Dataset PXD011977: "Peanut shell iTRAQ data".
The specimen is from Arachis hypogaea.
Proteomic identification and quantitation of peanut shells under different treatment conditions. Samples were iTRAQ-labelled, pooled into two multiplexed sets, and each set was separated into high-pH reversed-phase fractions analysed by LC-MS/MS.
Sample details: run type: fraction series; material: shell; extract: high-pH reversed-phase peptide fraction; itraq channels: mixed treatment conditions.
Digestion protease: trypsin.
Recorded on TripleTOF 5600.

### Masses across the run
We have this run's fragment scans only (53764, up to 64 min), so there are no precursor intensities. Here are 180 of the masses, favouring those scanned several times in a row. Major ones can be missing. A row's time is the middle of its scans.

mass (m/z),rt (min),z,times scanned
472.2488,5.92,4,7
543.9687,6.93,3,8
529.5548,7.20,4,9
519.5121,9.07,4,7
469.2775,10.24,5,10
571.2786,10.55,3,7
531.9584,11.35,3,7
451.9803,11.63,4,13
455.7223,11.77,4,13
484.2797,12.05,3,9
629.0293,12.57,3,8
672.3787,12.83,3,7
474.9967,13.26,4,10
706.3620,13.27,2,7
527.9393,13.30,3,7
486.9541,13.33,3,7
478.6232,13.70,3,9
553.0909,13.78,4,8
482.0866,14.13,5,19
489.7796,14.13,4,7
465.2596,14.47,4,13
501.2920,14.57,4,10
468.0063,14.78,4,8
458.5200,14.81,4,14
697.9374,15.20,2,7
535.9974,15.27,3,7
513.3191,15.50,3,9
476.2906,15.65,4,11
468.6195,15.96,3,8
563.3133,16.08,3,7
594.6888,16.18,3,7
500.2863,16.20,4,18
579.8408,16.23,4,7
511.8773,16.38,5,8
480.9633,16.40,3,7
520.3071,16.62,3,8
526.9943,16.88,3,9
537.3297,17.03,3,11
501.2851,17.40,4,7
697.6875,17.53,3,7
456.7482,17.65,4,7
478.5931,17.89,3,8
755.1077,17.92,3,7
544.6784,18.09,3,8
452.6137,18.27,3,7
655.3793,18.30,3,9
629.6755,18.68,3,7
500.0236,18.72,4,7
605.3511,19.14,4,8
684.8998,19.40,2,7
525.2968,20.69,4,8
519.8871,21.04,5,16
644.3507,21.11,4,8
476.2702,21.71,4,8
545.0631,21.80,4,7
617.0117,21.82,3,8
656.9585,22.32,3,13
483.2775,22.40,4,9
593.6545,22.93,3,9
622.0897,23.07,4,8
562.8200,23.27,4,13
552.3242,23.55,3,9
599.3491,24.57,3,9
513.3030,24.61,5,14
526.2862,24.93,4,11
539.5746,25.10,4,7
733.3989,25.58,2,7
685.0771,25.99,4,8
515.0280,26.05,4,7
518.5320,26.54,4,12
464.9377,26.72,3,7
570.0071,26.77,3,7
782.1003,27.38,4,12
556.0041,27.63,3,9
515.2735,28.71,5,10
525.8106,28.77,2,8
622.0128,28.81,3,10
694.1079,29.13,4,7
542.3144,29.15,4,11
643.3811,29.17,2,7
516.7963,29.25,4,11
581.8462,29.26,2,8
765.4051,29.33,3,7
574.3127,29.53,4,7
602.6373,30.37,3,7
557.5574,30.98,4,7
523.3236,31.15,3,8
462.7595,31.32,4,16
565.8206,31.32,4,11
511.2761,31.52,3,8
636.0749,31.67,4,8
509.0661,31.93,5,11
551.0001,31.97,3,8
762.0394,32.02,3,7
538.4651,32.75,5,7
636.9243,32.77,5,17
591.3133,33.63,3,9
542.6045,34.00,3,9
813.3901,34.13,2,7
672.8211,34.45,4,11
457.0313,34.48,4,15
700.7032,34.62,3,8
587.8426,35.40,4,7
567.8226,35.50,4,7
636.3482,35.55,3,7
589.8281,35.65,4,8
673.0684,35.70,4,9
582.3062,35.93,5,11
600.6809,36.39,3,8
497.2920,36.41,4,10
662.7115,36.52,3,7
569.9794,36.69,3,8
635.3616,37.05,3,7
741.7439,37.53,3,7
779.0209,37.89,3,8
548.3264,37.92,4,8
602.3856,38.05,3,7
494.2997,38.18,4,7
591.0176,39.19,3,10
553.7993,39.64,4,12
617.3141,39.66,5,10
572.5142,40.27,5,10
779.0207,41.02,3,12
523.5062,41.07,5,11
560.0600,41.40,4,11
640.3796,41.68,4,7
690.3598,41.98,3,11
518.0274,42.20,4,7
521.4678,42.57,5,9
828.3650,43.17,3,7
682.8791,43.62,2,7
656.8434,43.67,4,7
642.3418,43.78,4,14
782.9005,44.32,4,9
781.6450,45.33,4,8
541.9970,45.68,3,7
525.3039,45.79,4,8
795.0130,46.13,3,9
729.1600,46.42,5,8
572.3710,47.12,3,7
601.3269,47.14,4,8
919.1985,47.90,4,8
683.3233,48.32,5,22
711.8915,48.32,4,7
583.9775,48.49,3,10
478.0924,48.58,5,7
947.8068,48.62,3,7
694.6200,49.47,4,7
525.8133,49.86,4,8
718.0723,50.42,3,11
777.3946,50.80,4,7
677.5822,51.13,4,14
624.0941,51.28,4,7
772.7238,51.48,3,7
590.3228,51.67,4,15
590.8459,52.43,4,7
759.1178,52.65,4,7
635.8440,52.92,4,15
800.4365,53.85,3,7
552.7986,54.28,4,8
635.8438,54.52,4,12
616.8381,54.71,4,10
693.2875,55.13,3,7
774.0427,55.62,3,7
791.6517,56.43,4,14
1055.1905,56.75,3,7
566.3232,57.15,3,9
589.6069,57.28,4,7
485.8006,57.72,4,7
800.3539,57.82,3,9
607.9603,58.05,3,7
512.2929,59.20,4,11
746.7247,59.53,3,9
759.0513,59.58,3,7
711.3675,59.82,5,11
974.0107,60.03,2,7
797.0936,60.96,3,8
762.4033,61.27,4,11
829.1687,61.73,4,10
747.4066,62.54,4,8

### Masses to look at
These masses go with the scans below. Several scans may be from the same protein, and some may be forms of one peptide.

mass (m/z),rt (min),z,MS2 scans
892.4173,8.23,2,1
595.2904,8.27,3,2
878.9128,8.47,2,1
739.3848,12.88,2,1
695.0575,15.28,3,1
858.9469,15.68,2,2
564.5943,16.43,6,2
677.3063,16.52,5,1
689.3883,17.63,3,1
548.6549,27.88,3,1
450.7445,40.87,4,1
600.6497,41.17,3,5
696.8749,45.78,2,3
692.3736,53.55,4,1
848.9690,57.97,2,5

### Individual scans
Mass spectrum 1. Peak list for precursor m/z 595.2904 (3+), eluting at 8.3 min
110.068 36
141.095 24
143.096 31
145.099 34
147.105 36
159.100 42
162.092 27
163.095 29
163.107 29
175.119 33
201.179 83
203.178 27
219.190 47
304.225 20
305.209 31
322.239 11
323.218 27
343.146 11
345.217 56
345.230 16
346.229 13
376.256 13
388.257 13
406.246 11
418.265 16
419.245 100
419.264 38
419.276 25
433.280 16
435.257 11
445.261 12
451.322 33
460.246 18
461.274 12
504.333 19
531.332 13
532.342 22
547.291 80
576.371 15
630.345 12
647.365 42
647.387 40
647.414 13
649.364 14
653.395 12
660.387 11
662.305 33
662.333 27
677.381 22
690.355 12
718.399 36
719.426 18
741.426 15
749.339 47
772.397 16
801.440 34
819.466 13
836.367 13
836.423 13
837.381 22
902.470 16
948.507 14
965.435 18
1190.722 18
Peptide: [iTRAQ8plex]-NIDATESSN[Deamidated]SDGLR
Assignment confidence: 99%
Source protein: a variant or close relative of Agenet domain-containing protein (Ahy_B05g078990, A0A444Z8R7)
Assignments: {"y5": 547.291, "y7": 749.339, "b3": 647.365, "b4": 718.399, "b5-H2O": 801.440, "y1": 175.119, "y6": 662.305, "b2": 532.342, "y4": 460.246, "y9": 965.435, "y3": 345.230, "b6": 948.507, "b5": 819.466, "y8": 836.367, "b3-NH3": 630.345}

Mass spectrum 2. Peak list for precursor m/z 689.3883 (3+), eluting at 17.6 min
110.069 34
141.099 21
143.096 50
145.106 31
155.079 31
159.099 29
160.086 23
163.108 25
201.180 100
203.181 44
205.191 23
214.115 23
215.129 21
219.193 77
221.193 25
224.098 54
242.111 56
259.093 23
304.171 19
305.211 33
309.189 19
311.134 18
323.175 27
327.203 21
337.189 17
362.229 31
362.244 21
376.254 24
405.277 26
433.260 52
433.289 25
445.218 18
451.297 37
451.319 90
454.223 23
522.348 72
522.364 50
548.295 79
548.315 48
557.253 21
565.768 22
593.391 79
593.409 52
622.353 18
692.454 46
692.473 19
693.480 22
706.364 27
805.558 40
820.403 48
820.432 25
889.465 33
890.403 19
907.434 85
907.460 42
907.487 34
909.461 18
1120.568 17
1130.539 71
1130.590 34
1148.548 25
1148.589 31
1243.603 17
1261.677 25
Peptide: [iTRAQ8plex]-GAN[Deamidated]GTNSPGSIIVAAK[iTRAQ8plex]
Assignment confidence: 98%
Source protein: Agenet domain-containing protein (Ahy_B05g078990, A0A444Z8R7)
Assignments: {"y1": 451.319, "b7": 907.434, "b3": 548.295, "y3": 593.391, "y2": 522.348, "b10-H2O": 1130.539, "internal SPG": 242.111, "b2": 433.260, "b6": 820.403, "y4": 692.454, "y5": 805.558, "y6-NH3++": 451.297, "whole tag": 305.211, "b1": 362.229, "b5": 706.364, "a2": 405.277, "b10": 1148.548, "b7-NH3": 890.403, "b11-H2O": 1243.603}

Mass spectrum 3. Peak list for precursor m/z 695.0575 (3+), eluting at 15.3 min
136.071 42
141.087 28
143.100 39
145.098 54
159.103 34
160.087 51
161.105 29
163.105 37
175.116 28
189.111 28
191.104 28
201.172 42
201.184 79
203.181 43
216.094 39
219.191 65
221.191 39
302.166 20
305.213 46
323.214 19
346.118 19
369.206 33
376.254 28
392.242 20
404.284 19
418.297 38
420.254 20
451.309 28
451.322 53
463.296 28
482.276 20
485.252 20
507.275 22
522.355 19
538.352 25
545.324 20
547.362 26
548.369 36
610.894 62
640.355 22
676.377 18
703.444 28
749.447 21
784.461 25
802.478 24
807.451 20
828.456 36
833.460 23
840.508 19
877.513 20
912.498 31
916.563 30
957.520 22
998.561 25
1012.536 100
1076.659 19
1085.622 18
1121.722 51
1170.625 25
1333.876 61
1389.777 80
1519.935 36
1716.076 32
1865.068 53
Peptide: [iTRAQ8plex]-TSK[iTRAQ8plex]PVVIADC[Carbamidomethyl]GQLS
Assignment confidence: 90%
Source protein: Peptidyl-prolyl cis-trans isomerase (CYC, G9HPX8)
Assignments: {"b6++": 610.894, "b7": 1333.876, "b12": 1865.068, "b5": 1121.722, "whole tag": 305.213, "b9": 1519.935, "b3++": 463.296}

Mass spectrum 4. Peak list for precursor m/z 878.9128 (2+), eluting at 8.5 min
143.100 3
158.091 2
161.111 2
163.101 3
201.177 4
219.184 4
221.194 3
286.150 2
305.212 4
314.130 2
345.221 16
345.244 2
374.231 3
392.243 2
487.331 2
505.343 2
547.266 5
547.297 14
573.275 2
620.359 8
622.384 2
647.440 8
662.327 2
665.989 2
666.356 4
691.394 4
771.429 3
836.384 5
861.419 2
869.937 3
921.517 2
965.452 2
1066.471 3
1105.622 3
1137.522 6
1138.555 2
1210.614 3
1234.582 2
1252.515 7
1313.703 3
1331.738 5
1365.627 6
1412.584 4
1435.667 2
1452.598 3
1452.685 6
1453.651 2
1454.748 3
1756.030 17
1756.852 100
Peptide: [iTRAQ8plex]-SIDATESSN[Deamidated]SDGLR
Assignment confidence: 65%
Source protein: Agenet domain-containing protein (Ahy_B05g078990, A0A444Z8R7), if the peptide is right
Assignments: {"precursor": 1756.852, "y3": 345.221, "b3": 620.359, "y12": 1252.515, "y11": 1137.522, "y13": 1365.627, "y8": 836.384, "b4": 691.394, "whole tag": 305.212, "precursor-H2O++": 869.937, "y10": 1066.471, "y1-NH3": 158.091, "b1": 392.243}

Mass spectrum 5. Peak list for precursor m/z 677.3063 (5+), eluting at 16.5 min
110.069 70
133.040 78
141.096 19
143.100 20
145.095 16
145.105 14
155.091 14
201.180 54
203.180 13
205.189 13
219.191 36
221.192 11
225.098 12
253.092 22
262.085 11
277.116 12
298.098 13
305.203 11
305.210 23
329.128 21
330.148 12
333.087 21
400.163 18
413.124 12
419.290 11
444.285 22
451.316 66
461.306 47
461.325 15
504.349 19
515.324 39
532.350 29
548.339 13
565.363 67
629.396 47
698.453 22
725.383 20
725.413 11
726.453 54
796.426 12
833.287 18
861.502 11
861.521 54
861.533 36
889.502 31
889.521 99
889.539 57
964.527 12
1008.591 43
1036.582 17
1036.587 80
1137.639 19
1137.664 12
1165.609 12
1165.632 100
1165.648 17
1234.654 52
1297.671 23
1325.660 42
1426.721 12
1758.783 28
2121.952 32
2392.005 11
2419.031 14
Peptide: [iTRAQ8plex]-RAPPYFEC[Carbamidomethyl]TC[Carbamidomethyl]GDTFDHC[Carbamidomethyl]PAAC[Carbamidomethyl]NK[iTRAQ8plex]
Assignment confidence: 99%
Source protein: Bowman-Birk type proteinase inhibitor B-II (P01067)
Assignments: {"b7": 1165.632, "b5": 889.521, "b6": 1036.587, "H immonium": 110.069, "y2": 565.363, "y1": 451.316, "b4": 726.453, "a5": 861.521, "b3": 629.396, "b1": 461.306, "a6": 1008.591, "b8": 1325.660, "b2-NH3": 515.324, "b15": 2121.952, "b2": 532.350, "b12": 1758.783, "a8": 1297.671, "whole tag": 305.210, "internal DH": 253.092, "internal C[Carbamidomethyl]PA": 329.128, "internal C[Carbamidomethyl]GD": 333.087, "y3": 725.383, "a2": 504.349, "a7": 1137.639, "internal FDH": 400.163, "b17": 2419.031, "y2-NH3": 548.339, "internal HC[Carbamidomethyl]": 298.098, "y6": 964.527, "internal DHC[Carbamidomethyl]": 413.124, "b9": 1426.721, "internal DH-CO": 225.098, "internal FE": 277.116, "y4": 796.426, "internal C[Carbamidomethyl]T": 262.085}

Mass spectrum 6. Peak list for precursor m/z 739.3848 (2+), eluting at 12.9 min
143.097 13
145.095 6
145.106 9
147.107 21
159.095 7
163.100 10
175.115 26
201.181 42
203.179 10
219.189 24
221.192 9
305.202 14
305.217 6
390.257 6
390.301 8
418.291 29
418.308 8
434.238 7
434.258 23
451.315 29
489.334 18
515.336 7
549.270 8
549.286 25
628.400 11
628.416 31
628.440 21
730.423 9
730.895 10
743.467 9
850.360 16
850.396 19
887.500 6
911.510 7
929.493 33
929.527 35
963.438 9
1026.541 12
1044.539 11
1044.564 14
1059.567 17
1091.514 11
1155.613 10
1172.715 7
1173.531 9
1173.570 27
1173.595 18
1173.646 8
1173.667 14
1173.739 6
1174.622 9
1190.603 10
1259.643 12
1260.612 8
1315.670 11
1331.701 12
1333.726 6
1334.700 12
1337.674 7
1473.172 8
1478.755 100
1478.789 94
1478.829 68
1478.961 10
Peptide: [iTRAQ8plex]-EN[Deamidated]GEDIQVLR
Assignment confidence: 99%
Source protein: procollagen-proline 4-dioxygenase (Ahy_A01g000900, A0A445ELT5)
Assignments: {"y8": 929.493, "y5": 628.416, "b8-NH3": 1173.570, "b2": 549.286, "b1": 434.258, "b5": 850.360, "y9-H2O": 1026.541, "b7": 1091.514, "y9": 1044.539, "b8": 1190.603, "b6": 963.438, "y8-H2O": 911.510, "y4": 515.336}

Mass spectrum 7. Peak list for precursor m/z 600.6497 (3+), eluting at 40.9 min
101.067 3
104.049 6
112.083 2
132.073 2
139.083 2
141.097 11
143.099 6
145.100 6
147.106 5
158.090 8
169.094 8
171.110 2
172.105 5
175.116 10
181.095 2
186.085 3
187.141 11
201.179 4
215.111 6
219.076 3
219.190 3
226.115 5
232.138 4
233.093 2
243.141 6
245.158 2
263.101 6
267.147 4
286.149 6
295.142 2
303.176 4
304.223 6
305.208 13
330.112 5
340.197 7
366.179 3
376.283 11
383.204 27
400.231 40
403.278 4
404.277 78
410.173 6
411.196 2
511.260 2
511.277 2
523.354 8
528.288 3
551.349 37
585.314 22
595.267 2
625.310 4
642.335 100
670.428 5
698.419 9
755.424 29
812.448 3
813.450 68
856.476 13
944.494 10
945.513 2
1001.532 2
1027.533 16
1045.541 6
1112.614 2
Peptide: [iTRAQ8plex]-VFFDMTIGGQPAGR
Assignment confidence: 99%
Source protein: a variant or close relative of Peptidyl-prolyl cis-trans isomerase (CYC, G9HPX8)
Assignments: {"y7": 642.335, "b1": 404.277, "b4": 813.450, "y4": 400.231, "b2": 551.349, "y8": 755.424, "y4-NH3": 383.204, "y6": 585.314, "b6-H2O": 1027.533, "y9": 856.476, "a1": 376.283, "y1": 175.116, "b5": 944.494, "b3": 698.419, "y1-NH3": 158.090, "a2": 523.354, "internal FFD": 410.173, "y2-NH3": 215.111, "y3-NH3": 286.149, "b6": 1045.541, "a3": 670.428, "y12++": 625.310, "y3": 303.176, "y2": 232.138, "y5": 528.288, "y5-NH3": 511.260}

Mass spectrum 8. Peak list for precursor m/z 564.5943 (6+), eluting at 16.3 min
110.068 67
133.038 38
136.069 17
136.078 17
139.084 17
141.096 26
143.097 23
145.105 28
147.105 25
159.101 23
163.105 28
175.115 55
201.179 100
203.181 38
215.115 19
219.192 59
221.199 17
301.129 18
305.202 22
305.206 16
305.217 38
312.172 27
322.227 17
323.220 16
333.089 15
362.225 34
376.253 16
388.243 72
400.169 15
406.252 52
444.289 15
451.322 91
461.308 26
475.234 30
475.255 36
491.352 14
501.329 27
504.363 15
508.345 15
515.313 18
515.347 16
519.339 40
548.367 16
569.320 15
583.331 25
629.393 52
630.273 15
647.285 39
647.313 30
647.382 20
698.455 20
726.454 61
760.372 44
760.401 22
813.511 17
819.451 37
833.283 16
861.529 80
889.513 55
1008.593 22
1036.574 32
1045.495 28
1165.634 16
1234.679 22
The same neutral mass as scan 5, at another charge and at about the same time. Recurring here: that scan's b1, b3, b4, b5, b6, b7 and y1.
Peptide: [iTRAQ8plex]-RAPPYFEC[Carbamidomethyl]TC[Carbamidomethyl]GDTFDHC[Carbamidomethyl]PAAC[Carbamidomethyl]NK[iTRAQ8plex]
Assignment confidence: 90%
Source protein: Bowman-Birk type proteinase inhibitor B-II (P01067)
Assignments: {"y1": 451.322, "H immonium": 110.068, "b4": 726.454, "b5": 889.513, "b3": 629.393, "b6": 1036.574, "b1": 461.308, "a6": 1008.593, "a4": 698.455, "b2-NH3": 515.313, "Y immonium": 136.078, "b7": 1165.634, "a2": 504.363}

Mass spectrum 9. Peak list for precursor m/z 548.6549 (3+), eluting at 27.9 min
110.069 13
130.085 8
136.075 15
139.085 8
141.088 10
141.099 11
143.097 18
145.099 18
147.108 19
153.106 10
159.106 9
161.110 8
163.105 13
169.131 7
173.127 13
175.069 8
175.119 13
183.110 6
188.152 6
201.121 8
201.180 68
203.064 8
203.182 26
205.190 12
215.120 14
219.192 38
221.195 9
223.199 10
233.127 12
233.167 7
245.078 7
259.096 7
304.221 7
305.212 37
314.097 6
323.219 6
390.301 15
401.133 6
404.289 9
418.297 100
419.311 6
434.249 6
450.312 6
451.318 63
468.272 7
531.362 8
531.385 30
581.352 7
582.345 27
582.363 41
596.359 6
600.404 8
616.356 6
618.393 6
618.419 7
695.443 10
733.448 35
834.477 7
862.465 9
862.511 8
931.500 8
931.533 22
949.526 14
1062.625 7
Peptide: [iTRAQ8plex]-ILSDESLMK[iTRAQ8plex]
Assignment confidence: 90%
Next best: [iTRAQ8plex]-IISDSEIMK[iTRAQ8plex], probability 5%
The evidence is split between these peptides.
Source protein: Agenet domain-containing protein (Ahy_B05g078990, A0A444Z8R7)
Assignments, taking the likeliest candidate: {"b1": 418.297, "y1": 451.318, "y2": 582.363, "b4": 733.448, "b2": 531.385, "a1": 390.301, "b6": 949.526, "y3": 695.443, "b6-H2O": 931.500, "b3-H2O": 600.404, "b3": 618.419, "b7": 1062.625}

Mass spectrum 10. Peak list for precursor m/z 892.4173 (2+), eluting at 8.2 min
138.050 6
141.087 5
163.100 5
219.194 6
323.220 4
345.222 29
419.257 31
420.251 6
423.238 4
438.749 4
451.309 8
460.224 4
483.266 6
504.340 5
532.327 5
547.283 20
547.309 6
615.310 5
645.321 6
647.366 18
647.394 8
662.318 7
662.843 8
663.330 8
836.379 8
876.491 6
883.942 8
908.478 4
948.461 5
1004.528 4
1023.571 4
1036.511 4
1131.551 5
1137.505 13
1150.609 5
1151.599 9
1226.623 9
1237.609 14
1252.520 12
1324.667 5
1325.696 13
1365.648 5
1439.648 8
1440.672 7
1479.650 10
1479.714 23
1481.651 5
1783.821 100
The same neutral mass as scan 1, in a different charge state and at about the same time. Recurring here: that scan's b3, y3, y5, y6 and y8.
Peptide: [iTRAQ8plex]-NIDATESSN[Deamidated]SDGLR
Assignment confidence: 98%
Source protein: a variant or close relative of Agenet domain-containing protein (Ahy_B05g078990, A0A444Z8R7)
Assignments: {"b1": 419.257, "y3": 345.222, "y5": 547.283, "b3": 647.366, "b9": 1237.609, "y11": 1137.505, "y12": 1252.520, "b12-NH3": 1479.650, "y8": 836.379, "b11": 1439.648, "y6": 662.318, "a2": 504.340}

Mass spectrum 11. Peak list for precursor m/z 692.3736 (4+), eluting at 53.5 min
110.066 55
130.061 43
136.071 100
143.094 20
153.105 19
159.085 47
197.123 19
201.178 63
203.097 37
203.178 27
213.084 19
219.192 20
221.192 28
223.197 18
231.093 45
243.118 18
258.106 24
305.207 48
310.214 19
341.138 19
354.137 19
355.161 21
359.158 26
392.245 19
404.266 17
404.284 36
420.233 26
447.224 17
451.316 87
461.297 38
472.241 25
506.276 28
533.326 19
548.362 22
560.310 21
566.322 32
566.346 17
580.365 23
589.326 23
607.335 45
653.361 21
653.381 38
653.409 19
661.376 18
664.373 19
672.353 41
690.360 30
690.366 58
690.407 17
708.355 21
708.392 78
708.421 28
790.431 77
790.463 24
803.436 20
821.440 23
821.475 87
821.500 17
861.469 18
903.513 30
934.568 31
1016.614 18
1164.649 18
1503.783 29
Peptide: [iTRAQ8plex]-SNTTILTEVETAADILHSDK[iTRAQ8plex]
Assignment confidence: 99%
Source protein: Agenet domain-containing protein (Ahy_B05g078990, A0A444Z8R7)
Assignments: {"y1": 451.316, "b5": 821.475, "b4": 708.392, "y4": 790.431, "b4-H2O": 690.366, "b3": 607.335, "y3": 653.381, "y7++": 566.322, "b6": 934.568, "y5": 903.513, "y11": 1503.783, "internal TAAD": 359.158, "b3-H2O": 589.326, "b1": 392.245, "y6": 1016.614, "b8": 1164.649, "y2": 566.346}

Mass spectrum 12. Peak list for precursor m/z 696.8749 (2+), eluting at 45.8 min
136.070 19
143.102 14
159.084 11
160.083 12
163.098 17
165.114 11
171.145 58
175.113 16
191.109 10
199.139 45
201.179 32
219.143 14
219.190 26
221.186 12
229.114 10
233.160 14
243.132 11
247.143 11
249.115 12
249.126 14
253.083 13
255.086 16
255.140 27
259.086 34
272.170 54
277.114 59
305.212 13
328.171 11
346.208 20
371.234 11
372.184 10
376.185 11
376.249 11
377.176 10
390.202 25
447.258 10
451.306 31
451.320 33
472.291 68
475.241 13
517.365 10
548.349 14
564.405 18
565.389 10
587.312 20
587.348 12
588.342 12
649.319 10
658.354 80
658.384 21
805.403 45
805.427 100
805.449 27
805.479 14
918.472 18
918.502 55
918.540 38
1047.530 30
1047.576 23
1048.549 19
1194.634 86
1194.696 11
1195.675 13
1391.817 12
Peptide: VVFELFADTVPR
Assignment confidence: 99%
Source protein: Peptidyl-prolyl cis-trans isomerase (CYC, G9HPX8)
Assignments: {"y7": 805.427, "y10": 1194.634, "y6": 658.354, "y4": 472.291, "y8": 918.502, "y2": 272.170, "y9": 1047.530, "y2-NH3": 255.140, "internal FEL": 390.202, "y5": 587.312, "b3": 346.208, "b5": 588.342, "y3": 371.234, "internal VFE": 376.185}

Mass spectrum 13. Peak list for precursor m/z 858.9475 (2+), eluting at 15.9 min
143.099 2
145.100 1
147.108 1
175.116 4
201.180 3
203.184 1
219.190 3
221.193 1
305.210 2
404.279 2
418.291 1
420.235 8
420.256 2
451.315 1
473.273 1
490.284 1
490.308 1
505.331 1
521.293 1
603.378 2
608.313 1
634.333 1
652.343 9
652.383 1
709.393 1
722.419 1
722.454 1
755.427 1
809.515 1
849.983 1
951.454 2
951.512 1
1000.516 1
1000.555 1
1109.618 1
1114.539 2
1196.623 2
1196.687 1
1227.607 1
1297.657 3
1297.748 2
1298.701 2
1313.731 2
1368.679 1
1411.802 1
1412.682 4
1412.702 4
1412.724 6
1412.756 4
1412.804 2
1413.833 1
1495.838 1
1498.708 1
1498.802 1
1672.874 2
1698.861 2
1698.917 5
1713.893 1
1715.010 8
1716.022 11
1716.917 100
Peptide: [iTRAQ8plex]-DTSTNQYLTTIR
Assignment confidence: 90%
Source protein: Peptidase A1 domain-containing protein (Ahy_A06g026521, A0A445CKP1)
Assignments: {"b1": 420.235, "b10-NH3": 1412.682, "y1": 175.116, "y11": 1297.657, "y10": 1196.623, "whole tag": 305.210, "b7": 1114.539, "y5": 603.378, "b6": 951.454, "b3": 608.313, "y4-NH3": 473.273, "b8": 1227.607, "b2": 521.293}

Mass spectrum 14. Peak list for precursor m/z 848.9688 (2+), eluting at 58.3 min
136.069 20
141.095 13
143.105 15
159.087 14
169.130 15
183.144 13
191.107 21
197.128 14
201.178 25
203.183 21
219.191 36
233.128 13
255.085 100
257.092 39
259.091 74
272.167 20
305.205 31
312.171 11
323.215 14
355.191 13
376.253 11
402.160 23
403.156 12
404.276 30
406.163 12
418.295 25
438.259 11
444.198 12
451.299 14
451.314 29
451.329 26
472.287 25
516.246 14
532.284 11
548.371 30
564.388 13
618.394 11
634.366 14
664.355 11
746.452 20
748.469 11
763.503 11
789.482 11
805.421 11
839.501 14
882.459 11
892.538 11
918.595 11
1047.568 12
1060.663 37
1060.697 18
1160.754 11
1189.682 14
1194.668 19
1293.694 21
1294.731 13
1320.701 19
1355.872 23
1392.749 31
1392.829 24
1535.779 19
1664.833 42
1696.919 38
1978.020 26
Compared with scan 12, this peptide measures about 304.19 Da heavier. The peaks in common include that scan's y2, y4 and y7. Shifted by that mass: scan 12's b5 to 892.538.
Peptide: [iTRAQ8plex]-VVFELFADTVPR
Assignment confidence: 90%
Source protein: Peptidyl-prolyl cis-trans isomerase (CYC, G9HPX8)
Assignments: {"b1": 404.276, "y4": 472.287, "y11": 1293.694, "y2": 272.167, "y7": 805.421, "b5": 892.538}

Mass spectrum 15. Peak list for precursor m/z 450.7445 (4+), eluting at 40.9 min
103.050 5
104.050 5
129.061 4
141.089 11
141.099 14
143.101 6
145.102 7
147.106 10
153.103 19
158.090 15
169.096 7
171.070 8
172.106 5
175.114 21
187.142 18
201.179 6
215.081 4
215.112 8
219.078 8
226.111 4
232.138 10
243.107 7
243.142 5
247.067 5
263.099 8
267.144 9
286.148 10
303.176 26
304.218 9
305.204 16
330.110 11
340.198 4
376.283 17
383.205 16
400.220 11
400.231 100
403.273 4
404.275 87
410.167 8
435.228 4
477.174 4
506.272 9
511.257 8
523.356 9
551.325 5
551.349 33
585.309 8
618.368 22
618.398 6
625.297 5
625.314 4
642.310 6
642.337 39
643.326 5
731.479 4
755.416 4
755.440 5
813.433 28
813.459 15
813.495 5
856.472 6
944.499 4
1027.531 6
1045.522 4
Same neutral mass as scan 7, at another charge and at about the same time. Recurring here: that scan's y2, y3, y4, y6, y7, y8, y9 and y12++.
Peptide: [iTRAQ8plex]-VFFDMTIGGQPAGR
Assignment confidence: 99%
Source protein: a variant or close relative of Peptidyl-prolyl cis-trans isomerase (CYC, G9HPX8)
Assignments: {"y4": 400.231, "b1": 404.275, "y7": 642.337, "b2": 551.349, "b4": 813.433, "y3": 303.176, "a1": 376.283, "y4-NH3": 383.205, "y1-NH3": 158.090, "y3-NH3": 286.148, "y2": 232.138, "a2": 523.356, "y2-NH3": 215.112, "y5-NH3": 511.257, "internal FFD": 410.167, "y6": 585.309, "internal GGQ": 243.107, "internal PA": 169.096, "b6-H2O": 1027.531, "y9": 856.472, "y12++": 625.297, "b5": 944.499, "y8": 755.416, "b6": 1045.522}

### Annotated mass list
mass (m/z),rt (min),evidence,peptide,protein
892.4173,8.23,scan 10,[iTRAQ8plex]-NIDATESSN[Deamidated]SDGLR,a variant or close relative of Agenet domain-containing protein (A0A444Z8R7)
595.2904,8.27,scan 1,[iTRAQ8plex]-NIDATESSN[Deamidated]SDGLR,a variant or close relative of Agenet domain-containing protein (A0A444Z8R7)
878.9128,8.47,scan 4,[iTRAQ8plex]-SIDATESSN[Deamidated]SDGLR (uncertain),"Agenet domain-containing protein (A0A444Z8R7), if the peptide is right"
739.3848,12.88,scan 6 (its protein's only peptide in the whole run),[iTRAQ8plex]-EN[Deamidated]GEDIQVLR,procollagen-proline 4-dioxygenase (A0A445ELT5) (rests on one peptide)
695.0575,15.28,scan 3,[iTRAQ8plex]-TSK[iTRAQ8plex]PVVIADC[Carbamidomethyl]GQLS,CYC
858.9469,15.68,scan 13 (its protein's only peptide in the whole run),[iTRAQ8plex]-DTSTNQYLTTIR,Peptidase A1 domain-containing protein (A0A445CKP1) (rests on one peptide)
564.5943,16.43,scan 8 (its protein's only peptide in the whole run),[iTRAQ8plex]-RAPPYFEC[Carbamidomethyl]TC[Carbamidomethyl]GDTFDHC[Carbamidomethyl]PAAC[Carbamidomethyl]NK[iTRAQ8plex],Bowman-Birk type proteinase inhibitor B-II (P01067) (rests on one peptide)
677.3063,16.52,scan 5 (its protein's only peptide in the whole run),[iTRAQ8plex]-RAPPYFEC[Carbamidomethyl]TC[Carbamidomethyl]GDTFDHC[Carbamidomethyl]PAAC[Carbamidomethyl]NK[iTRAQ8plex],Bowman-Birk type proteinase inhibitor B-II (P01067) (rests on one peptide)
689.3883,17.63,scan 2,[iTRAQ8plex]-GAN[Deamidated]GTNSPGSIIVAAK[iTRAQ8plex],Agenet domain-containing protein (A0A444Z8R7)
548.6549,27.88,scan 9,[iTRAQ8plex]-ILSDESLMK[iTRAQ8plex],Agenet domain-containing protein (A0A444Z8R7)
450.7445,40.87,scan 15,[iTRAQ8plex]-VFFDMTIGGQPAGR,a variant or close relative of CYC
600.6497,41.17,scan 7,[iTRAQ8plex]-VFFDMTIGGQPAGR,a variant or close relative of CYC
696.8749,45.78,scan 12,VVFELFADTVPR,CYC
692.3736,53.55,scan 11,[iTRAQ8plex]-SNTTILTEVETAADILHSDK[iTRAQ8plex],Agenet domain-containing protein (A0A444Z8R7)
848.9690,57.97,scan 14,[iTRAQ8plex]-VVFELFADTVPR,CYC

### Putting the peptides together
- Scans 1, 2, 9, 10 and 11: 4 peptides of Agenet domain-containing protein (Ahy_B05g078990, A0A444Z8R7) or of its close relatives. Scan 4 may belong here too.
- Scans 3, 7, 12, 14 and 15: 3 peptides of Peptidyl-prolyl cis-trans isomerase (CYC, G9HPX8) or of its close relatives.